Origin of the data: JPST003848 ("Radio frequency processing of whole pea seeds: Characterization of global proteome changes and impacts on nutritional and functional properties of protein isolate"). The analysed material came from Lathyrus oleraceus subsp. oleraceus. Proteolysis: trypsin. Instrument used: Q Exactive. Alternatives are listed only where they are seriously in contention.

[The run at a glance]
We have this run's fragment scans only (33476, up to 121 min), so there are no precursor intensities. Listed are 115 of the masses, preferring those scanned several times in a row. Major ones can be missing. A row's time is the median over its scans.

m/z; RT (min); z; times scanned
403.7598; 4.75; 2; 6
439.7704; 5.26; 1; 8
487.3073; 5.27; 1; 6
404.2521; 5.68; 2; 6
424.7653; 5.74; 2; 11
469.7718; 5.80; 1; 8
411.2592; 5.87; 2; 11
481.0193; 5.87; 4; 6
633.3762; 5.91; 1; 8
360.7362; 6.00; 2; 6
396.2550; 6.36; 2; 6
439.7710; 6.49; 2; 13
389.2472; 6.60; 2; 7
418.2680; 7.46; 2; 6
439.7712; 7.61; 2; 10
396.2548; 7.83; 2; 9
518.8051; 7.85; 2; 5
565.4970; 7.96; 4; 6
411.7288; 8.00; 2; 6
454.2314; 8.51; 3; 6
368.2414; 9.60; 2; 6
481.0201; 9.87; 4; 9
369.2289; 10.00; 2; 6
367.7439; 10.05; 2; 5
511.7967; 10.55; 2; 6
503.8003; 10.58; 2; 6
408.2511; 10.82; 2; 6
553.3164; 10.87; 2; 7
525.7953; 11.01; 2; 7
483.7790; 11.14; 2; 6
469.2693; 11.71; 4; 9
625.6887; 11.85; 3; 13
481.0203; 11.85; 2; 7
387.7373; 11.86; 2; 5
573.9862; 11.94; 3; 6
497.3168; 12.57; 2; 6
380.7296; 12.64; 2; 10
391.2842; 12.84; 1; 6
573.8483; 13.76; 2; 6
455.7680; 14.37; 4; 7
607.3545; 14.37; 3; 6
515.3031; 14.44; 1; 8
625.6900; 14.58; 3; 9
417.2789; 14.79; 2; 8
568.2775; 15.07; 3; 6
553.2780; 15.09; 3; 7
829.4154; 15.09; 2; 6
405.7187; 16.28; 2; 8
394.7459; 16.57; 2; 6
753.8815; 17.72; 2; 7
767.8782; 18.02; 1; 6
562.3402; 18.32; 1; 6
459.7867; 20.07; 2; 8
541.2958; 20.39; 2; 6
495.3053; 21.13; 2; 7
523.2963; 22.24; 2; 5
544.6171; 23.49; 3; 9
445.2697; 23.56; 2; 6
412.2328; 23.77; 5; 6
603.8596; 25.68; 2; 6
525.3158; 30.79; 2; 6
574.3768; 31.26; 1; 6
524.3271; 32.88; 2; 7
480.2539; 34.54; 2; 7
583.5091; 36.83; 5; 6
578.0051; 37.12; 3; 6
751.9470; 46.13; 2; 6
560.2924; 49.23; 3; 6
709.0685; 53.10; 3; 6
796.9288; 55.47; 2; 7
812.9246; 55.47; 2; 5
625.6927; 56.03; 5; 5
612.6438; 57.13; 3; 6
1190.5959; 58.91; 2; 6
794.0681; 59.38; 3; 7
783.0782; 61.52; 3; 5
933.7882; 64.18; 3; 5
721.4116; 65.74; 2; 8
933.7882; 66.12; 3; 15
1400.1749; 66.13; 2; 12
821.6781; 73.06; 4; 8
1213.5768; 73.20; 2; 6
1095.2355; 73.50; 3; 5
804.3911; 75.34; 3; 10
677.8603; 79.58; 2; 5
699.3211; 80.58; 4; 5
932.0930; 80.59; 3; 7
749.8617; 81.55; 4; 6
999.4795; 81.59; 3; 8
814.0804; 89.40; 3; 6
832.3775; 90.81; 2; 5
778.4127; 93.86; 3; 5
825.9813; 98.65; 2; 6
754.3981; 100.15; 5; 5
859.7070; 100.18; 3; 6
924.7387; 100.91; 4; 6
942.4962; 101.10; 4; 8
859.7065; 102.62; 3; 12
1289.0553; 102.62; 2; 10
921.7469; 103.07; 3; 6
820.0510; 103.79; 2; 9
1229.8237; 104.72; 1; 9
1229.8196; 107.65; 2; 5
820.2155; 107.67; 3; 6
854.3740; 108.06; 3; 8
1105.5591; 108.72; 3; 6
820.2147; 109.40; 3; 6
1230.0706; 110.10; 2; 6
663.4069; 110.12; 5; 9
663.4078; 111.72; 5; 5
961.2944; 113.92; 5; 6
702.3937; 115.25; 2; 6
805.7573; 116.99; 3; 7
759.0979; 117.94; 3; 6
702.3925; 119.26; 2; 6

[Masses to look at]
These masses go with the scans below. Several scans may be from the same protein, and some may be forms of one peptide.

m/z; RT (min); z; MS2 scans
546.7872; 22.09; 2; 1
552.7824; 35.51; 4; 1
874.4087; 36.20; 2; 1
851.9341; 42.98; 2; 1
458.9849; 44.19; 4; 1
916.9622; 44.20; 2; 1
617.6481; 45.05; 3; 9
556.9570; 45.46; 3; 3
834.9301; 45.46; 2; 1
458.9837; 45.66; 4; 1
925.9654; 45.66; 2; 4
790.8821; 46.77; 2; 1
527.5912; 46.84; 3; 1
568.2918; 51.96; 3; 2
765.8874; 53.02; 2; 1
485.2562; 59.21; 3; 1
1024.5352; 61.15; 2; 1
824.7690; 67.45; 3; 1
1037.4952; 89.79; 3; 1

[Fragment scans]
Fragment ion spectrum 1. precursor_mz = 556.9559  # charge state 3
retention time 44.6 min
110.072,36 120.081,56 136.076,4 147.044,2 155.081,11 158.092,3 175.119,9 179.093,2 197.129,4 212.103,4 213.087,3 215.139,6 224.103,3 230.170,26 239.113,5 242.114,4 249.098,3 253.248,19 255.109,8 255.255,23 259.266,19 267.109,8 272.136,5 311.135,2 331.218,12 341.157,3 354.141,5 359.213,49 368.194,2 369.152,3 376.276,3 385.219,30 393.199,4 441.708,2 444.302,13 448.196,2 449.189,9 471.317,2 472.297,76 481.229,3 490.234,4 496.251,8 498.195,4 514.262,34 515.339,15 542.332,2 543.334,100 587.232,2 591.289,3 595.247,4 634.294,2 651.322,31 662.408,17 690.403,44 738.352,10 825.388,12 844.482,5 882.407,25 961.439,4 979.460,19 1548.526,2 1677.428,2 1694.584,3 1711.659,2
Fragment assignments:
175.119,y_1
272.136,y_2
385.219,y_3
514.262,y_4
651.322,y_5
738.352,y_6
825.388,y_7
882.407,y_8
441.708,y_8^2
979.460,y_9
490.234,y_9^2
359.213,b_1
472.297,b_2
543.334,b_3
690.403,b_4
844.482,b_6
158.092,y_1-17
255.109,y_2-17
368.194,y_3-17
496.251,y_4-18
634.294,y_5-17
481.229,y_9-18^2
331.218,a_1
444.302,a_2
515.339,a_3
662.408,a_4
155.081,PG internal
224.103,PGS-18 internal
239.113,HE-28 internal
242.114,PGS internal
249.098,HE-18 internal
267.109,HE internal
354.141,SHE internal
369.152,GSSH internal
595.247,PGSSHE internal
110.072,imm H
120.081,imm F
230.170,cleaved tag
Putative IDs: {"(tmt)-ELAFPGSSHEID(-h2o)R": "high, 90%"}

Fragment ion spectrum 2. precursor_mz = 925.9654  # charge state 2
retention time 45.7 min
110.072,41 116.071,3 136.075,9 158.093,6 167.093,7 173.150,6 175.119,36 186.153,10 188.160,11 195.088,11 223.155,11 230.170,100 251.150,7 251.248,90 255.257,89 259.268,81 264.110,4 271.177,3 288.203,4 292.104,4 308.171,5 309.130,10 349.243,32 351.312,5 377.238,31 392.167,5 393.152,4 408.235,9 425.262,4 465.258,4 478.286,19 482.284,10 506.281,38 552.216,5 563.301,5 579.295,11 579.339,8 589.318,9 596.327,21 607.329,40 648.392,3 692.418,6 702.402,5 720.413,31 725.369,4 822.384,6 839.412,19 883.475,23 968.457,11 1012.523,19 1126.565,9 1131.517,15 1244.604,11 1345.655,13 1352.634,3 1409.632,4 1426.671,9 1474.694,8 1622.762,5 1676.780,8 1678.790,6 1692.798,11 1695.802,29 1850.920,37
Fragment assignments:
175.119,y_1
288.203,y_2
425.262,y_3
482.284,y_4
596.327,y_5
725.369,y_6
839.412,y_7
968.457,y_8
1131.517,y_9
1244.604,y_10
1345.655,y_11
1474.694,y_12
377.238,b_1
506.281,b_2
607.329,b_3
720.413,b_4
883.475,b_5
1012.523,b_6
1126.565,b_7
1426.671,b_10
158.093,y_1-17
271.177,y_2-17
408.235,y_3-17
465.258,y_4-17
579.295,y_5-17
822.384,y_7-17
589.318,b_3-18
702.402,b_4-18
1409.632,b_10-17
349.243,a_1
478.286,a_2
579.339,a_3
692.418,a_4
1850.920,precursor
167.093,GH-28 internal
195.088,GH internal
223.155,HI-28 internal
251.150,HI internal
308.171,GHI internal
309.130,NGH internal
110.072,imm H
136.075,imm Y
230.170,cleaved tag
Putative IDs: {"(tmt)-FQ(deam)TLYENENGHIR": "very high, 99%"}

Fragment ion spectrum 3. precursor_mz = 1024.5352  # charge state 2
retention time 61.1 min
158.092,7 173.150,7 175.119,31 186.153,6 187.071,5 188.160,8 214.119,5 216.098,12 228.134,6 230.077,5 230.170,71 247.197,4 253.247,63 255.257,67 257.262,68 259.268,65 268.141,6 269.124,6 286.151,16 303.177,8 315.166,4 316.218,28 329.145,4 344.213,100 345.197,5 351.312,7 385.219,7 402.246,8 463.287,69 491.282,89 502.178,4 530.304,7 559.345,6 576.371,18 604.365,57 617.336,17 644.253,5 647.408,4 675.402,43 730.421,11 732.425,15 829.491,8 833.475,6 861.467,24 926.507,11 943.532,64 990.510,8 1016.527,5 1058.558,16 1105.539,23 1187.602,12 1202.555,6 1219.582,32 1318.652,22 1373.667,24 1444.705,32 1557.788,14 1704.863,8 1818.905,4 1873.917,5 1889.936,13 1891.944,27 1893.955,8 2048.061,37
Fragment assignments:
175.119,y_1
303.177,y_2
402.246,y_3
530.304,y_4
617.336,y_5
730.421,y_6
829.491,y_7
943.532,y_8
1058.558,y_9
1187.602,y_10
1373.667,y_12
1444.705,y_13
1557.788,y_14
1704.863,y_15
344.213,b_1
491.282,b_2
604.365,b_3
675.402,b_4
732.425,b_5
861.467,b_6
990.510,b_7
1105.539,b_8
1219.582,b_9
1318.652,b_10
158.092,y_1-17
286.151,y_2-17
385.219,y_3-17
926.507,y_8-17
1202.555,b_9-17
316.218,a_1
463.287,a_2
576.371,a_3
647.408,a_4
833.475,a_6
2048.061,precursor
187.071,GE internal
214.119,NV internal
216.098,SQ internal
228.134,QV internal
230.077,DN internal
315.166,SQV internal
329.145,DNV internal
230.170,cleaved tag
Putative IDs: {"(tmt)-NFLAGEEDNVISQVQR": "very high, 99%"}

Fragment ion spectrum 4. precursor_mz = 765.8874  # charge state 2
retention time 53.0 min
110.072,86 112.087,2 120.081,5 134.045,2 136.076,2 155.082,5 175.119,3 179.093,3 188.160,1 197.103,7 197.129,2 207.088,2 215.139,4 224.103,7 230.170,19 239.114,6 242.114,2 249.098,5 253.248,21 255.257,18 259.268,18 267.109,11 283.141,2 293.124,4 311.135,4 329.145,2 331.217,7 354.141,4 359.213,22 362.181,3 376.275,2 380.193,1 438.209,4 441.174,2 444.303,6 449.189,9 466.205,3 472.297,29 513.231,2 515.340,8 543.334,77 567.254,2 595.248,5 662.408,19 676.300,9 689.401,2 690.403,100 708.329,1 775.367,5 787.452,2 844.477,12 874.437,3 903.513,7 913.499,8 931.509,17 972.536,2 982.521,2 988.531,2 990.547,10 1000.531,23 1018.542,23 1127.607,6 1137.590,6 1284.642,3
Against scan 1, this peptide measures about 138.09 Da lighter. The peaks in common include that scan's b_1, b_2, b_3, b_4 and b_6. Shifted by that mass: scan 1's y_2 to 134.045 (y_1 here), y_5 to 513.231 (y_4 here).
Fragment assignments:
134.045,y_1
513.231,y_4
359.213,b_1
472.297,b_2
543.334,b_3
690.403,b_4
787.452,b_5
844.477,b_6
931.509,b_7
1018.542,b_8
1284.642,b_10
913.499,b_7-18
1000.531,b_8-18
1137.590,b_9-18
331.217,a_1
444.303,a_2
515.340,a_3
662.408,a_4
903.513,a_7
990.547,a_8
155.082,PG internal
224.103,PGS-18 internal
239.114,HE-28 internal
242.114,PGS internal
249.098,HE-18 internal
267.109,HE internal
329.145,PGSS internal
354.141,SHE internal
362.181,HEI-18 internal
380.193,HEI internal
441.174,SSHE internal
466.205,PGSSH internal
595.248,PGSSHE internal
110.072,imm H
120.081,imm F
230.170,cleaved tag
Putative IDs: {"(tmt)-ELAFPGSSHEID": "very high, 99%"}

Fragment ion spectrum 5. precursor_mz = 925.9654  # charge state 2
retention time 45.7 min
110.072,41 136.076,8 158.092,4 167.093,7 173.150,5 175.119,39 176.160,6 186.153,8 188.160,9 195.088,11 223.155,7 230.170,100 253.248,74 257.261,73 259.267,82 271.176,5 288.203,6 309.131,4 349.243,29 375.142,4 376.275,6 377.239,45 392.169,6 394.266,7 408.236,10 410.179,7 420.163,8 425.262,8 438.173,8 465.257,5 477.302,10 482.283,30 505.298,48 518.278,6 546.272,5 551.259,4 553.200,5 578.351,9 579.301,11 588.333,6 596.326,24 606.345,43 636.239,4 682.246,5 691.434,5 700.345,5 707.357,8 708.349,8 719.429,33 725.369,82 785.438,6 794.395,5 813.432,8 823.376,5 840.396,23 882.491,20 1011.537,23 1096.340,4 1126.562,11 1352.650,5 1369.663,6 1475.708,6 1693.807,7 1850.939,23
The same precursor as scan 2 and at about the same time. A modification may sit on another residue here, which would move the fragments between the two sites. The peaks in common include that scan's b_1, b_7, y_1, y_2, y_3, y_4, y_5 and y_6.
Fragment assignments:
175.119,y_1
288.203,y_2
425.262,y_3
482.283,y_4
596.326,y_5
725.369,y_6
840.396,y_7
377.239,b_1
505.298,b_2
606.345,b_3
719.429,b_4
882.491,b_5
1011.537,b_6
1126.562,b_7
158.092,y_1-17
271.176,y_2-17
408.236,y_3-17
465.257,y_4-17
579.301,y_5-17
707.357,y_6-18
708.349,y_6-17
823.376,y_7-17
588.333,b_3-18
349.243,a_1
477.302,a_2
578.351,a_3
691.434,a_4
167.093,GH-28 internal
195.088,GH internal
309.131,NGH internal
438.173,ENGH internal
110.072,imm H
136.076,imm Y
230.170,cleaved tag
Putative IDs: {"(tmt)-FQTLYEN(deam)ENGHIR": "very high, 99%"}

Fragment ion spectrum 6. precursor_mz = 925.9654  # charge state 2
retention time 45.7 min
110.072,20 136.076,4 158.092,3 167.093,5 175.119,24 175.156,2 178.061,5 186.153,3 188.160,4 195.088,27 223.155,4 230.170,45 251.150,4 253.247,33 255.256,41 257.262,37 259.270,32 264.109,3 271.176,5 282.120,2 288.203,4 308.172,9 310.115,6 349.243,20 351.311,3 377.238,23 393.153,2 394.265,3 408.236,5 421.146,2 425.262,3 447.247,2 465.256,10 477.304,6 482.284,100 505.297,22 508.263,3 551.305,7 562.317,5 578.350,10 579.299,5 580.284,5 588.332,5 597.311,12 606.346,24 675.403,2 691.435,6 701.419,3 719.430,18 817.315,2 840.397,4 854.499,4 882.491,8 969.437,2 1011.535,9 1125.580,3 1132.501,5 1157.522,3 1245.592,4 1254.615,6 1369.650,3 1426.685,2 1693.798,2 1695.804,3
The same precursor as scan 2 and at about the same time. A modification may sit on another residue here, which would move the fragments between the two sites. The peaks in common include that scan's b_1, y_1, y_2, y_3 and y_4.
Fragment assignments:
175.119,y_1
288.203,y_2
425.262,y_3
482.284,y_4
597.311,y_5
840.397,y_7
969.437,y_8
1132.501,y_9
1245.592,y_10
377.238,b_1
505.297,b_2
606.346,b_3
719.430,b_4
882.491,b_5
1011.535,b_6
1125.580,b_7
1254.615,b_8
1369.650,b_9
158.092,y_1-17
271.176,y_2-17
408.236,y_3-17
465.256,y_4-17
580.284,y_5-17
588.332,b_3-18
701.419,b_4-18
349.243,a_1
477.304,a_2
578.350,a_3
691.435,a_4
854.499,a_5
167.093,GH-28 internal
195.088,GH internal
223.155,HI-28 internal
251.150,HI internal
308.172,GHI internal
310.115,N(deam)GH internal
110.072,imm H
136.076,imm Y
230.170,cleaved tag
Putative IDs: {"(tmt)-FQTLYENEN(deam)GHIR": "very high, 99%"}

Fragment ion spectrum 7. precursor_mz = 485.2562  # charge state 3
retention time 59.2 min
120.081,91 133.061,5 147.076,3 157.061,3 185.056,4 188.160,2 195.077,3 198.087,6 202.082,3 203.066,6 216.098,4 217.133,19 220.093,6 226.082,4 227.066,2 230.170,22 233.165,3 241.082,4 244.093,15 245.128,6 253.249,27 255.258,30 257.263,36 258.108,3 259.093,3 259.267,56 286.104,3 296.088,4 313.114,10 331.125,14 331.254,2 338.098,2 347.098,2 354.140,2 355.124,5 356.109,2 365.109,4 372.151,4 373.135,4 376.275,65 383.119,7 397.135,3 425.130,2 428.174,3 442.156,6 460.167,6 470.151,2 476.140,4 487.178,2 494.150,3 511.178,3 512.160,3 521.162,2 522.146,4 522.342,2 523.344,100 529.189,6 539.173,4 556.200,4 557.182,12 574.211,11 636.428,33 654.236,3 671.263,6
Fragment assignments:
376.275,y_1
523.344,y_2
636.428,y_3
203.066,b_2
331.125,b_3
460.167,b_4
574.211,b_5
671.263,b_6
185.056,b_2-18
313.114,b_3-18
442.156,b_4-18
556.200,b_5-18
557.182,b_5-17
654.236,b_6-17
216.098,DQ-28 internal
217.133,PF-28 internal
244.093,DQ internal
245.128,PF internal
258.108,QE internal
354.140,QEN-18 internal
355.124,DQE-18 internal
372.151,QEN internal
373.135,DQE internal
487.178,DQEN internal
120.081,imm F
230.170,cleaved tag
Putative IDs: {"SDQENPFIFK(tmt)": "very high, 99%"}

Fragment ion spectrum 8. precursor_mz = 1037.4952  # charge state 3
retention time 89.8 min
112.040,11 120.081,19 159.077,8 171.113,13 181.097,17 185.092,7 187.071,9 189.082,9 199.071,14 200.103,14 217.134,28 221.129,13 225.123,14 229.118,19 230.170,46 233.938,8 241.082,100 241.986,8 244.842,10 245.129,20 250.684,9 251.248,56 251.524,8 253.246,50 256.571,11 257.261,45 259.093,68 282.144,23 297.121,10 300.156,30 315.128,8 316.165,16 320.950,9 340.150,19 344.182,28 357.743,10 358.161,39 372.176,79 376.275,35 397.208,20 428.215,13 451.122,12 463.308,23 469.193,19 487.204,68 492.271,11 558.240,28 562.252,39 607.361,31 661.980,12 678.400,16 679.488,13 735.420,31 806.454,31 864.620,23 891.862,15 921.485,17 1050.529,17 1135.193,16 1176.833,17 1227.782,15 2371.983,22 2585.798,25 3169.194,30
Fragment assignments:
376.275,y_1
463.308,y_2
607.361,y_4
678.400,y_5
735.420,y_6
806.454,y_7
921.485,y_8
1050.529,y_9
259.093,b_2
372.176,b_3
487.204,b_4
558.240,b_5
241.082,b_2-18
469.193,b_4-18
344.182,a_3
159.077,DA-28 internal
187.071,DA internal
200.103,AQ internal
217.134,PF-28 internal
229.118,LD internal
245.129,PF internal
300.156,LDA internal
315.128,DAQ internal
316.165,PFA internal
340.150,ELD-18 internal
358.161,ELD internal
428.215,LDAQ internal
562.252,PTTFD internal
120.081,imm F
230.170,cleaved tag
Putative IDs: {"(ac)-SELDAQIPTTFDPFAEANAEDAGAGSSK(tmt)": "high, 90%"}

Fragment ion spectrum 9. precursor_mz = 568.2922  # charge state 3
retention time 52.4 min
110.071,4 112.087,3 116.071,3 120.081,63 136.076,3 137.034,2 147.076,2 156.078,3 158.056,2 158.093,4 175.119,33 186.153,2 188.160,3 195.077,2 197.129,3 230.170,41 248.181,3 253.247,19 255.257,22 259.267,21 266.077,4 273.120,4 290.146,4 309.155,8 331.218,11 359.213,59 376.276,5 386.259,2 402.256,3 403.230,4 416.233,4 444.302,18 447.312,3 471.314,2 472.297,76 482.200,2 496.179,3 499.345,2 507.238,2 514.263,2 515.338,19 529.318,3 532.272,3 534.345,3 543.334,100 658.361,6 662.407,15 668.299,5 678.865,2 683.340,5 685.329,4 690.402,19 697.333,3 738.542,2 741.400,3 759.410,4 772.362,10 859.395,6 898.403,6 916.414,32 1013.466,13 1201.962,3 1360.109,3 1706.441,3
Compared with scan 1, the neutral mass is about 34.01 Da heavier. Shared peaks include that scan's b_1, b_2, b_3, b_4 and y_1. Moved by the same mass: scan 1's y_5 to 685.329, y_6 to 772.362, y_7 to 859.395, y_8 to 916.414, y_9 to 1013.466.
Fragment assignments:
175.119,y_1
290.146,y_2
403.230,y_3
532.272,y_4
685.329,y_5
772.362,y_6
859.395,y_7
916.414,y_8
1013.466,y_9
507.238,y_9^2
359.213,b_1
472.297,b_2
543.334,b_3
690.402,b_4
158.093,y_1-17
273.120,y_2-17
514.263,y_4-18
668.299,y_5-17
898.403,y_8-18
331.218,a_1
444.302,a_2
515.338,a_3
662.407,a_4
482.200,PGSSH(ox) internal
110.071,imm H
112.087,imm R-17
120.081,imm F
230.170,cleaved tag
Putative IDs: {"(tmt)-ELAFPGSSH(ox)EIDR": "high, 90%"}

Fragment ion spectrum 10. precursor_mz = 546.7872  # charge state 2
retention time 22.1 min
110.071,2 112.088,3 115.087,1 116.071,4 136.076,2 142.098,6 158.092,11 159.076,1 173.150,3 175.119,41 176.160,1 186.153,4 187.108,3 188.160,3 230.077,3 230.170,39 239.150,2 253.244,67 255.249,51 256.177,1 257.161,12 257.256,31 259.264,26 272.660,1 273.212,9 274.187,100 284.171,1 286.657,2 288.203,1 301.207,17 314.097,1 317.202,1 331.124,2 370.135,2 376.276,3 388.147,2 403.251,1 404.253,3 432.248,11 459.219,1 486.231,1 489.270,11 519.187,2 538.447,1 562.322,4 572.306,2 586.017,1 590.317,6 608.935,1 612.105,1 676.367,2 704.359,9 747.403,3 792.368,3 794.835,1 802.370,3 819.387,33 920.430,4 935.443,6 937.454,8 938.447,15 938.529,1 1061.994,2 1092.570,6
Fragment assignments:
175.119,y_1
274.187,y_2
792.368,y_7
301.207,b_1
432.248,b_2
489.270,b_3
590.317,b_4
704.359,b_5
819.387,b_6
158.092,y_1-17
256.177,y_2-18
257.161,y_2-17
486.231,y_4-17
572.306,b_4-18
273.212,a_1
404.253,a_2
562.322,a_4
676.367,a_5
1092.570,precursor
159.076,GT internal
230.077,ND internal
331.124,TND internal
388.147,GTND internal
112.088,imm R-17
230.170,cleaved tag
Putative IDs: {"(tmt)-AMGTNDVR": "very high, 99%"}

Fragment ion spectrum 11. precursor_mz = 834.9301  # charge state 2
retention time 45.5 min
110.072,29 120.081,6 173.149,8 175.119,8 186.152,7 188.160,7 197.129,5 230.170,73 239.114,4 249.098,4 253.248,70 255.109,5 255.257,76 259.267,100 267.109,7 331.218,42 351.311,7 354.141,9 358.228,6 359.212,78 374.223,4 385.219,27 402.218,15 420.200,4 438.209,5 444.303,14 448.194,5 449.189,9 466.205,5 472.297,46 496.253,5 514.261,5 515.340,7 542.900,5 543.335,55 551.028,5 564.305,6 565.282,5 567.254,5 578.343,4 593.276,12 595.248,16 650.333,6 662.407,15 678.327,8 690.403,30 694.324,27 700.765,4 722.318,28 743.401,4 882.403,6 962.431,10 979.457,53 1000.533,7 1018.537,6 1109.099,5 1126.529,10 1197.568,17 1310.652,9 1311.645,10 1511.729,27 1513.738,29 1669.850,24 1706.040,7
The same neutral mass as scan 1, in a different charge state. Shared peaks include that scan's b_2, b_3, b_4, y_1, y_3, y_4, y_8 and y_9.
Fragment assignments:
175.119,y_1
385.219,y_3
514.261,y_4
882.403,y_8
979.457,y_9
1126.529,y_10
1197.568,y_11
1310.652,y_12
359.212,b_1
472.297,b_2
543.335,b_3
690.403,b_4
1018.537,b_8
255.109,y_2-17
496.253,y_4-18
962.431,y_9-17
1000.533,b_8-18
331.218,a_1
444.303,a_2
515.340,a_3
662.407,a_4
239.114,HE-28 internal
249.098,HE-18 internal
267.109,HE internal
354.141,SHE internal
466.205,PGSSH internal
595.248,PGSSHE internal
110.072,imm H
120.081,imm F
230.170,cleaved tag
1311.645,y_12 13C
Putative IDs: {"(tmt)-ELAFPGSSHEID(-h2o)R": "high, 90%"}

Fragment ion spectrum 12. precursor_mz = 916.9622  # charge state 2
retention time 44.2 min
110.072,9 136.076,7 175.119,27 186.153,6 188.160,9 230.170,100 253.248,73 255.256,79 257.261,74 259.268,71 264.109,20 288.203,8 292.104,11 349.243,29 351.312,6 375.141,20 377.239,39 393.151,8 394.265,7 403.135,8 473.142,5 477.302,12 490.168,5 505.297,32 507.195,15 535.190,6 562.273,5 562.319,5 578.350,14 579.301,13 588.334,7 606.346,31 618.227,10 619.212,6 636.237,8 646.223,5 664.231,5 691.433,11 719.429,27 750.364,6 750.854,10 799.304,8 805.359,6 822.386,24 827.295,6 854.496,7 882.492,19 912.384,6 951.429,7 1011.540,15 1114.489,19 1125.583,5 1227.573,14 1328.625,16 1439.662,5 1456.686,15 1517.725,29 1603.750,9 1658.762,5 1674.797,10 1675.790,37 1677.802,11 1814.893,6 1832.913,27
Relative to scan 2, this peptide measures about 18.01 Da lighter. Recurring here: that scan's b_1, y_1 and y_2. Moved by the same mass: scan 2's y_12 to 1456.686.
Fragment assignments:
175.119,y_1
288.203,y_2
579.301,y_5
822.386,y_7
951.429,y_8
1114.489,y_9
1227.573,y_10
1328.625,y_11
1456.686,y_12
377.239,b_1
505.297,b_2
606.346,b_3
719.429,b_4
882.492,b_5
1011.540,b_6
1125.583,b_7
562.273,y_5-17
805.359,y_7-17
1439.662,y_12-17
588.334,b_3-18
349.243,a_1
477.302,a_2
578.350,a_3
691.433,a_4
854.496,a_5
1832.913,precursor
292.104,N(-nh3)GH internal
110.072,imm H
136.076,imm Y
230.170,cleaved tag
Putative IDs: {"(tmt)-FQTLYENEN(-nh3)GHIR": "moderate, 70%", "anything else": "very low, 30%"}

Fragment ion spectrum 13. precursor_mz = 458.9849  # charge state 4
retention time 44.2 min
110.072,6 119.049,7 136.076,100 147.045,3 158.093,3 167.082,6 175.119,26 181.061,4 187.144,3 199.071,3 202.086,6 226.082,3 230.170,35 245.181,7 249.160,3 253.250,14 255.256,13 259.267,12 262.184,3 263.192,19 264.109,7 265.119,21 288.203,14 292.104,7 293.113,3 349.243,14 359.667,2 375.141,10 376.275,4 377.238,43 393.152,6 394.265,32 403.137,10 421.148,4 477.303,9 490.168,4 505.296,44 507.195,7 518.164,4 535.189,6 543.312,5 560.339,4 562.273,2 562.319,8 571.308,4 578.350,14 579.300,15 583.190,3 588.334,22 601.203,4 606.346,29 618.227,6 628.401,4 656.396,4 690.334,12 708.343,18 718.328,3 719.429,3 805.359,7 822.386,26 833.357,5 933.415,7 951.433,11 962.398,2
Relative to scan 2, the neutral mass is about 18.01 Da lighter. The peaks in common include that scan's b_1, y_1 and y_2.
Fragment assignments:
175.119,y_1
288.203,y_2
579.300,y_5
708.343,y_6
822.386,y_7
951.433,y_8
377.238,b_1
505.296,b_2
606.346,b_3
719.429,b_4
158.093,y_1-17
562.273,y_5-17
690.334,y_6-18
805.359,y_7-17
933.415,y_8-18
588.334,b_3-18
349.243,a_1
477.303,a_2
578.350,a_3
265.119,YE-28 internal
292.104,N(-nh3)GH internal
293.113,YE internal
421.148,EN(-nh3)GH internal
110.072,imm H
136.076,imm Y
230.170,cleaved tag
Putative IDs: {"(tmt)-FQTLYENEN(-nh3)GHIR": "moderate, 70%", "anything else": "very low, 30%"}

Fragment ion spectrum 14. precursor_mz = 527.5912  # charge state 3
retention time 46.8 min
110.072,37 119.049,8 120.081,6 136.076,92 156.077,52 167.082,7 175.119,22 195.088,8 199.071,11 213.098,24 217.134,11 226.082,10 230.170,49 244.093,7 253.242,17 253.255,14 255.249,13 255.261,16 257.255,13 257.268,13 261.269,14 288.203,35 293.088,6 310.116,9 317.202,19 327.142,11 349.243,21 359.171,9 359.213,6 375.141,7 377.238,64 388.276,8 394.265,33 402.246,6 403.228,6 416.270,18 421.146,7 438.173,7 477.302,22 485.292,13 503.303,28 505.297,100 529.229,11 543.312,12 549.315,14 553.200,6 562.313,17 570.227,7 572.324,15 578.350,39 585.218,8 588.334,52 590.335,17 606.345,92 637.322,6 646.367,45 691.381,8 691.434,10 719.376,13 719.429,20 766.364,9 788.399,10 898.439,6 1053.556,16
Relative to scan 5, the neutral mass is about 270.16 Da lighter. Recurring here: scan 5's b_1, b_2, b_3 and b_4. Moved by the same mass: that scan's y_7 to 570.227 (y_5 here).
Fragment assignments:
156.077,y_1
213.098,y_2
327.142,y_3
570.227,y_5
377.238,b_1
505.297,b_2
606.345,b_3
719.429,b_4
195.088,y_2-18
310.116,y_3-17
438.173,y_4-18
553.200,y_5-17
588.334,b_3-18
349.243,a_1
477.302,a_2
578.350,a_3
691.434,a_4
226.082,EN-18 internal
244.093,EN internal
110.072,imm H
120.081,imm F
136.076,imm Y
230.170,cleaved tag
Putative IDs: {"(tmt)-FQTLYENENGH": "very high, 99%"}

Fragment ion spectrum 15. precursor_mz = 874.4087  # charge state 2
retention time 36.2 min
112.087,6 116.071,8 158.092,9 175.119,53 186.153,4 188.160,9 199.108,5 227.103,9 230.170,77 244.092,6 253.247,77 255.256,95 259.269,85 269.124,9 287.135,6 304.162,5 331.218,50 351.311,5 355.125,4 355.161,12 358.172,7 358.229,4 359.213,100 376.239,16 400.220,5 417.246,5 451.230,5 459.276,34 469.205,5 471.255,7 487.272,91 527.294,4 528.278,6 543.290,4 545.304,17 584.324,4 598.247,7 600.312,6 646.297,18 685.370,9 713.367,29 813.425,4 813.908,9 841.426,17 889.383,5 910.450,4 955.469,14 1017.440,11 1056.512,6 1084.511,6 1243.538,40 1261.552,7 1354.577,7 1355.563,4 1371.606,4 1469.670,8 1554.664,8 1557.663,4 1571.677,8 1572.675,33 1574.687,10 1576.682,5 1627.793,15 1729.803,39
Fragment assignments: none
Putative IDs: unknown

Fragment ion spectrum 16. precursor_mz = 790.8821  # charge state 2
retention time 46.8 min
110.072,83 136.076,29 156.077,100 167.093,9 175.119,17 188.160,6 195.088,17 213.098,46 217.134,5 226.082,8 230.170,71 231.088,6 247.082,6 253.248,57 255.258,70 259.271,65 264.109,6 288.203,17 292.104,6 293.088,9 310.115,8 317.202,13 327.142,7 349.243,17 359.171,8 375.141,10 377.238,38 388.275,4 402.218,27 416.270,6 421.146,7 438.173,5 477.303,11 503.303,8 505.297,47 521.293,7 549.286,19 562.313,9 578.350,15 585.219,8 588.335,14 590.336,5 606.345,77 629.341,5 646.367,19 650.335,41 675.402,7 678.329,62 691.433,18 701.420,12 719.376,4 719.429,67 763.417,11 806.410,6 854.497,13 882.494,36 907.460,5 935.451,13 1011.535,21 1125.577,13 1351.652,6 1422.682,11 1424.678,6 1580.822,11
Same neutral mass as scan 14, in a different charge state and at about the same time. Shared peaks include that scan's b_1, b_2, b_3, b_4, y_1, y_2 and y_3.
Fragment assignments:
156.077,y_1
213.098,y_2
327.142,y_3
377.238,b_1
505.297,b_2
606.345,b_3
719.429,b_4
882.494,b_5
1011.535,b_6
1125.577,b_7
195.088,y_2-18
310.115,y_3-17
438.173,y_4-18
588.335,b_3-18
701.420,b_4-18
349.243,a_1
477.303,a_2
578.350,a_3
691.433,a_4
854.497,a_5
110.072,imm H
136.076,imm Y
230.170,cleaved tag
Putative IDs: {"(tmt)-FQTLYENENGH": "very high, 99%"}

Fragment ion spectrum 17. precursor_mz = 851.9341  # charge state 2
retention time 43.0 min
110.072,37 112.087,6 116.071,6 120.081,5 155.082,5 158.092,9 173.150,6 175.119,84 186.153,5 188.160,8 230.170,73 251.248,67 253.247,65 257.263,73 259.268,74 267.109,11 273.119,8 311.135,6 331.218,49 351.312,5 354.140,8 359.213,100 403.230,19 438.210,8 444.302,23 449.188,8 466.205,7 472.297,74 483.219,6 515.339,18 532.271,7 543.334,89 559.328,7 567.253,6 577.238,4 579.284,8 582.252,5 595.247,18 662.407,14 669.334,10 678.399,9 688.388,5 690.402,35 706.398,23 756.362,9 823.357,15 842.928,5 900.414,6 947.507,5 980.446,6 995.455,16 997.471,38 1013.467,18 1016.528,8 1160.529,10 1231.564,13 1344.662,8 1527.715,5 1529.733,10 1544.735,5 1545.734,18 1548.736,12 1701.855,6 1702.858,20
Same neutral mass as scan 9, in a different charge state, but 9 min earlier. A modification may sit on another residue here, which would move the fragments between the two sites. The peaks in common include that scan's b_1, b_2, b_3, b_4, y_1, y_3, y_4 and y_9.
Fragment assignments:
175.119,y_1
403.230,y_3
532.271,y_4
669.334,y_5
756.362,y_6
900.414,y_8
1013.467,y_9
1160.529,y_10
1231.564,y_11
1344.662,y_12
359.213,b_1
472.297,b_2
543.334,b_3
690.402,b_4
947.507,b_7
158.092,y_1-17
273.119,y_2-17
995.455,y_9-18
1016.528,b_8-18
331.218,a_1
444.302,a_2
515.339,a_3
662.407,a_4
842.928,precursor-18^2
1702.858,precursor
267.109,HE internal
354.140,SHE internal
110.072,imm H
112.087,imm R-17
120.081,imm F
230.170,cleaved tag
Putative IDs: {"(tmt)-ELAFP(ox)GSSHEIDR": "low, 60%", "anything else": "low, 40%"}

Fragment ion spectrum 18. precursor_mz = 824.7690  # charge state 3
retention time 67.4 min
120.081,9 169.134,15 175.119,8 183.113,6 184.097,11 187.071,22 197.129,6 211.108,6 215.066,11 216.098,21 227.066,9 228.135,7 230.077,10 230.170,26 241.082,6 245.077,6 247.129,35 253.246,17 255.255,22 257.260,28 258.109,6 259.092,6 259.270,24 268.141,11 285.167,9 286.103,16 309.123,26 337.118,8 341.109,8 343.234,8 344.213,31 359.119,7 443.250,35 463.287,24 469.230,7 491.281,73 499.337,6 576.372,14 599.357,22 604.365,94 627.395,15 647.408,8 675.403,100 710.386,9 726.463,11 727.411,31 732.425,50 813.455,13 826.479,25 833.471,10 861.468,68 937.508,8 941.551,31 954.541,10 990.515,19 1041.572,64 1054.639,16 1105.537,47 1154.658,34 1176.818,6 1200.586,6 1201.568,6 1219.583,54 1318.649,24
Fragment assignments:
826.479,y_5
954.541,y_6
1041.572,y_7
1154.658,y_8
1219.583,b_8
937.508,y_6-17
1201.568,b_8-18
230.170,cleaved tag
Putative IDs: {"[+229.1629]-SC[+45.9877]PSLYRHPISQYVSTK[+229.1629] selected as M+2": "low, 40%", "anything else": "low, 60%"}

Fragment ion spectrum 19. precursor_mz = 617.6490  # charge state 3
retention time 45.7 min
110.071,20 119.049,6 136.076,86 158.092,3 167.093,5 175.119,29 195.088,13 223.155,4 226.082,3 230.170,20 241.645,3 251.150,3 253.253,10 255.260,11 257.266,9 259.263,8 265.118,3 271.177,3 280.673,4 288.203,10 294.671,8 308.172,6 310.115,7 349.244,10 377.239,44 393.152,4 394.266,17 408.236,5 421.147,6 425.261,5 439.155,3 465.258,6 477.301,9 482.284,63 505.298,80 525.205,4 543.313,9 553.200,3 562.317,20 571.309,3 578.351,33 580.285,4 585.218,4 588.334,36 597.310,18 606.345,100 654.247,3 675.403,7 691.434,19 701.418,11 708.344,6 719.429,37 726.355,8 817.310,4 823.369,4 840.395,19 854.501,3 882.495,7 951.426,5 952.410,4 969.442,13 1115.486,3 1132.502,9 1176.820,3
The same neutral mass as scan 2, at another charge and at about the same time. A modification may sit on another residue here, which would move the fragments between the two sites. Shared peaks include that scan's b_1, y_1, y_2, y_3 and y_4.
Fragment assignments:
175.119,y_1
288.203,y_2
425.261,y_3
482.284,y_4
241.645,y_4^2
597.310,y_5
726.355,y_6
840.395,y_7
969.442,y_8
1132.502,y_9
377.239,b_1
505.298,b_2
606.345,b_3
719.429,b_4
882.495,b_5
158.092,y_1-17
271.177,y_2-17
408.236,y_3-17
465.258,y_4-17
580.285,y_5-17
708.344,y_6-18
823.369,y_7-17
951.426,y_8-18
952.410,y_8-17
1115.486,y_9-17
588.334,b_3-18
701.418,b_4-18
349.244,a_1
477.301,a_2
578.351,a_3
691.434,a_4
854.501,a_5
167.093,GH-28 internal
195.088,GH internal
223.155,HI-28 internal
251.150,HI internal
308.172,GHI internal
310.115,N(deam)GH internal
439.155,EN(deam)GH internal
110.071,imm H
136.076,imm Y
230.170,cleaved tag
Putative IDs: {"(tmt)-FQTLYENEN(deam)GHIR": "very high, 99%"}

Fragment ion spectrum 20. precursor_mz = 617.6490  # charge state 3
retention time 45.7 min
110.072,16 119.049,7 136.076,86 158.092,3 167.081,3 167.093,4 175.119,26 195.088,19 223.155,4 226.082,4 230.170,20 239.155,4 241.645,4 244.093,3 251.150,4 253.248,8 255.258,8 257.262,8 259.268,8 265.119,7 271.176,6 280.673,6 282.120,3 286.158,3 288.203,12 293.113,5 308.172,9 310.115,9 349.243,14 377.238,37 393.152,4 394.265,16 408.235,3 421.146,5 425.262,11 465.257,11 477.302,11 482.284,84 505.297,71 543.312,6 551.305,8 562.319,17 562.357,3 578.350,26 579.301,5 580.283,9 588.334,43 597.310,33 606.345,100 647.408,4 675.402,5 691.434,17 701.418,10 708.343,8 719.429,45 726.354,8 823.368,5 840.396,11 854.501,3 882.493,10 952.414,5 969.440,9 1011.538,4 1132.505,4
The same precursor as scan 19 and at about the same time. The peaks in common include that scan's y_3, y_4, y_4^2, y_5, y_6, y_7, y_8 and y_9.
Fragment assignments:
175.119,y_1
288.203,y_2
425.262,y_3
482.284,y_4
241.645,y_4^2
597.310,y_5
726.354,y_6
840.396,y_7
969.440,y_8
1132.505,y_9
377.238,b_1
505.297,b_2
606.345,b_3
719.429,b_4
882.493,b_5
1011.538,b_6
158.092,y_1-17
271.176,y_2-17
408.235,y_3-17
465.257,y_4-17
580.283,y_5-17
708.343,y_6-18
823.368,y_7-17
952.414,y_8-17
588.334,b_3-18
701.418,b_4-18
349.243,a_1
477.302,a_2
578.350,a_3
691.434,a_4
854.501,a_5
167.093,GH-28 internal
195.088,GH internal
223.155,HI-28 internal
226.082,EN-18 internal
244.093,EN internal
251.150,HI internal
265.119,YE-28 internal
293.113,YE internal
308.172,GHI internal
310.115,N(deam)GH internal
110.072,imm H
136.076,imm Y
230.170,cleaved tag
Putative IDs: {"(tmt)-FQTLYENEN(deam)GHIR": "very high, 99%"}

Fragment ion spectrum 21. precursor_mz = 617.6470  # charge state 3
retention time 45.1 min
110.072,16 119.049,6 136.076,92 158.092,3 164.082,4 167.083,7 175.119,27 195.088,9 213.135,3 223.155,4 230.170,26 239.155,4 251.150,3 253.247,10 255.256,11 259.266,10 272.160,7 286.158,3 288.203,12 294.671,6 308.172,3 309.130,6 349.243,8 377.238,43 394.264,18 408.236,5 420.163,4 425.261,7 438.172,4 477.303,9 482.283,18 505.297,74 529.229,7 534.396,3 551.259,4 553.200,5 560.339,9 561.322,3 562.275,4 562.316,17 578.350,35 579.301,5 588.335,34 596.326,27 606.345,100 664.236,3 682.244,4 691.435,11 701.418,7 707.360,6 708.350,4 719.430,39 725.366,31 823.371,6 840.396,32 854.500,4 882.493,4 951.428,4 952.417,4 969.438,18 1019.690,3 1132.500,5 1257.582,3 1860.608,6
The same neutral mass as scan 2, in a different charge state. A modification may sit on another residue here, which would move the fragments between the two sites. Shared peaks include that scan's b_1, y_1, y_2, y_3, y_4, y_5 and y_6.
Fragment assignments:
175.119,y_1
288.203,y_2
425.261,y_3
213.135,y_3^2
482.283,y_4
596.326,y_5
725.366,y_6
840.396,y_7
969.438,y_8
1132.500,y_9
377.238,b_1
505.297,b_2
606.345,b_3
719.430,b_4
882.493,b_5
158.092,y_1-17
408.236,y_3-17
579.301,y_5-17
707.360,y_6-18
823.371,y_7-17
951.428,y_8-18
952.417,y_8-17
588.335,b_3-18
701.418,b_4-18
349.243,a_1
477.303,a_2
578.350,a_3
691.435,a_4
854.500,a_5
195.088,GH internal
223.155,HI-28 internal
251.150,HI internal
308.172,GHI internal
309.130,NGH internal
438.172,ENGH internal
110.072,imm H
136.076,imm Y
230.170,cleaved tag
Putative IDs: {"(tmt)-FQTLYEN(deam)ENGHIR": "very high, 99%"}

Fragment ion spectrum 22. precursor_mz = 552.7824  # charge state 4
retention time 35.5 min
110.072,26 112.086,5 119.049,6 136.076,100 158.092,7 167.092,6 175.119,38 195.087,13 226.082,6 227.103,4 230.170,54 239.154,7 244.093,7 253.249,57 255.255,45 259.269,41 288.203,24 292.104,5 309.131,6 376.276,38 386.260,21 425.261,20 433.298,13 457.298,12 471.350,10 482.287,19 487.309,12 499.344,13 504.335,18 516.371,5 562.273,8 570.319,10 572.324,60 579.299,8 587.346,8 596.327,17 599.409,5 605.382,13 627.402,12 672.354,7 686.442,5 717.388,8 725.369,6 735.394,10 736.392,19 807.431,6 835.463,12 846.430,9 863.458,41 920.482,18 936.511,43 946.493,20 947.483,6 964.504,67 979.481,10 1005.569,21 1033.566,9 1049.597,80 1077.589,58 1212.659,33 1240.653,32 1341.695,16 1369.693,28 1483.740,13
Compared with scan 19, this peptide measures about 357.18 Da heavier. Recurring here: scan 19's y_1, y_2, y_3 and y_4.
Fragment assignments:
175.119,y_1
288.203,y_2
425.261,y_3
482.287,y_4
596.327,y_5
725.369,y_6
587.346,b_3
863.458,b_5
964.504,b_6
1077.589,b_7
1240.653,b_8
1369.693,b_9
1483.740,b_10
158.092,y_1-17
579.299,y_5-17
570.319,b_3-17
717.388,b_4-17
846.430,b_5-17
946.493,b_6-18
947.483,b_6-17
835.463,a_5
936.511,a_6
1049.597,a_7
1212.659,a_8
1341.695,a_9
167.092,GH-28 internal
195.087,GH internal
226.082,EN-18 internal
244.093,EN internal
309.131,NGH internal
110.072,imm H
112.086,imm R-17
136.076,imm Y
230.170,cleaved tag
Putative IDs: {"(tmt)-SNRFQ(deam)TLYENENGHIR": "high, 85%", "(tmt)-SN(deam)RFQTLYENENGHIR": "very low, 10%"}

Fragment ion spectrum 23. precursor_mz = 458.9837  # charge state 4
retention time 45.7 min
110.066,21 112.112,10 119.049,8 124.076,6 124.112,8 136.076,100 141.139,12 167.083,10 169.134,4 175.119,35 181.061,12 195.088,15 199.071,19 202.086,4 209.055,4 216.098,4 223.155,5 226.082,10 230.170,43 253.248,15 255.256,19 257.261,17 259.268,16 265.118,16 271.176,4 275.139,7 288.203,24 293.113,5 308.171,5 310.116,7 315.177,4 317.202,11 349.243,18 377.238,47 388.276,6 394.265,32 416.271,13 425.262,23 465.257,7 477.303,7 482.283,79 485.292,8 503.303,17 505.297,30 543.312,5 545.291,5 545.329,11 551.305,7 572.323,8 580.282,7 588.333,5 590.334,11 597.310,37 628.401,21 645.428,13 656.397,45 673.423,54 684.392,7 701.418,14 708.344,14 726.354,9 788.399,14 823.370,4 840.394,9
Against scan 2, this peptide measures about 18.01 Da lighter. Shared peaks include that scan's b_1, y_1, y_2, y_3 and y_4.
Fragment assignments:
175.119,y_1
288.203,y_2
425.262,y_3
482.283,y_4
708.344,y_6
377.238,b_1
505.297,b_2
271.176,y_2-17
465.257,y_4-17
588.333,b_3-18
701.418,b_4-18
349.243,a_1
477.303,a_2
308.171,GHI internal
136.076,imm Y
230.170,cleaved tag
Putative IDs: {"(tmt)-FQTLYENEN(-nh3)GHIR": "low, 60%", "(tmt)-FQTLYEN(-nh3)ENGHIR": "very low, 10%", "anything else": "very low, 30%"}

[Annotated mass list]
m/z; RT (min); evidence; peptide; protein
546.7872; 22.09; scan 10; (tmt)-AMGTNDVR; 60S ribosomal protein L31 (A0A9D4ZUL2)
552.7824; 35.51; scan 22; (tmt)-SNRFQ(deam)TLYENENGHIR (site uncertain); a variant or close relative of vc-2
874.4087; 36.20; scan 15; unlabelled; -
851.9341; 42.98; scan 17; (tmt)-ELAFP(ox)GSSHEIDR (uncertain); a variant or close relative of vc-2, if the peptide is right
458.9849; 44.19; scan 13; (tmt)-FQTLYENEN(-nh3)GHIR (uncertain); a variant or close relative of vc-2, if the peptide is right
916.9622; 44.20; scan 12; (tmt)-FQTLYENEN(-nh3)GHIR (uncertain); a variant or close relative of vc-2, if the peptide is right
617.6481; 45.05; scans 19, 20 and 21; (tmt)-FQTLYENEN(deam)GHIR; a variant or close relative of vc-2
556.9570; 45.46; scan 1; (tmt)-ELAFPGSSHEID(-h2o)R; a variant or close relative of vc-2
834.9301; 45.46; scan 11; (tmt)-ELAFPGSSHEID(-h2o)R; a variant or close relative of vc-2
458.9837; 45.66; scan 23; (tmt)-FQTLYENEN(-nh3)GHIR (uncertain); a variant or close relative of vc-2, if the peptide is right
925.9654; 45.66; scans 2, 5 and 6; (tmt)-FQ(deam)TLYENENGHIR; a variant or close relative of vc-2
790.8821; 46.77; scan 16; (tmt)-FQTLYENENGH; a variant or close relative of vc-2
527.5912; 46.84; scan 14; (tmt)-FQTLYENENGH; a variant or close relative of vc-2
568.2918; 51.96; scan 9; (tmt)-ELAFPGSSH(ox)EIDR; a variant or close relative of vc-2
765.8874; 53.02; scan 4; (tmt)-ELAFPGSSHEID; a variant or close relative of vc-2
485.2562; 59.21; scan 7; SDQENPFIFK(tmt); a variant or close relative of vc-2
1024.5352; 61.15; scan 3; (tmt)-NFLAGEEDNVISQVQR; a variant or close relative of vc-2
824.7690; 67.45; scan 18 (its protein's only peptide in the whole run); [+229.1629]-SC[+45.9877]PSLYRHPISQYVSTK[+229.1629] selected as M+2 (only a guess); Cupin type-1 domain-containing protein (A0A9D5A4J7), if the peptide is right (rests on one peptide)
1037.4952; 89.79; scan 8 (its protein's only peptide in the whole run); (ac)-SELDAQIPTTFDPFAEANAEDAGAGSSK(tmt); Protein translation factor SUI1, variant 2 (A0A9D4X2J1) (rests on one peptide)

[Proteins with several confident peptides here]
- Scans 1, 2, 3, 4, 5, 6, 7, 9, 11, 14, 16, 19, 20, 21 and 22: 7 peptides of Vicilin 47k (vc-2, D3VNE0) or of its close relatives. Scans 12, 13, 17 and 23 may belong here too.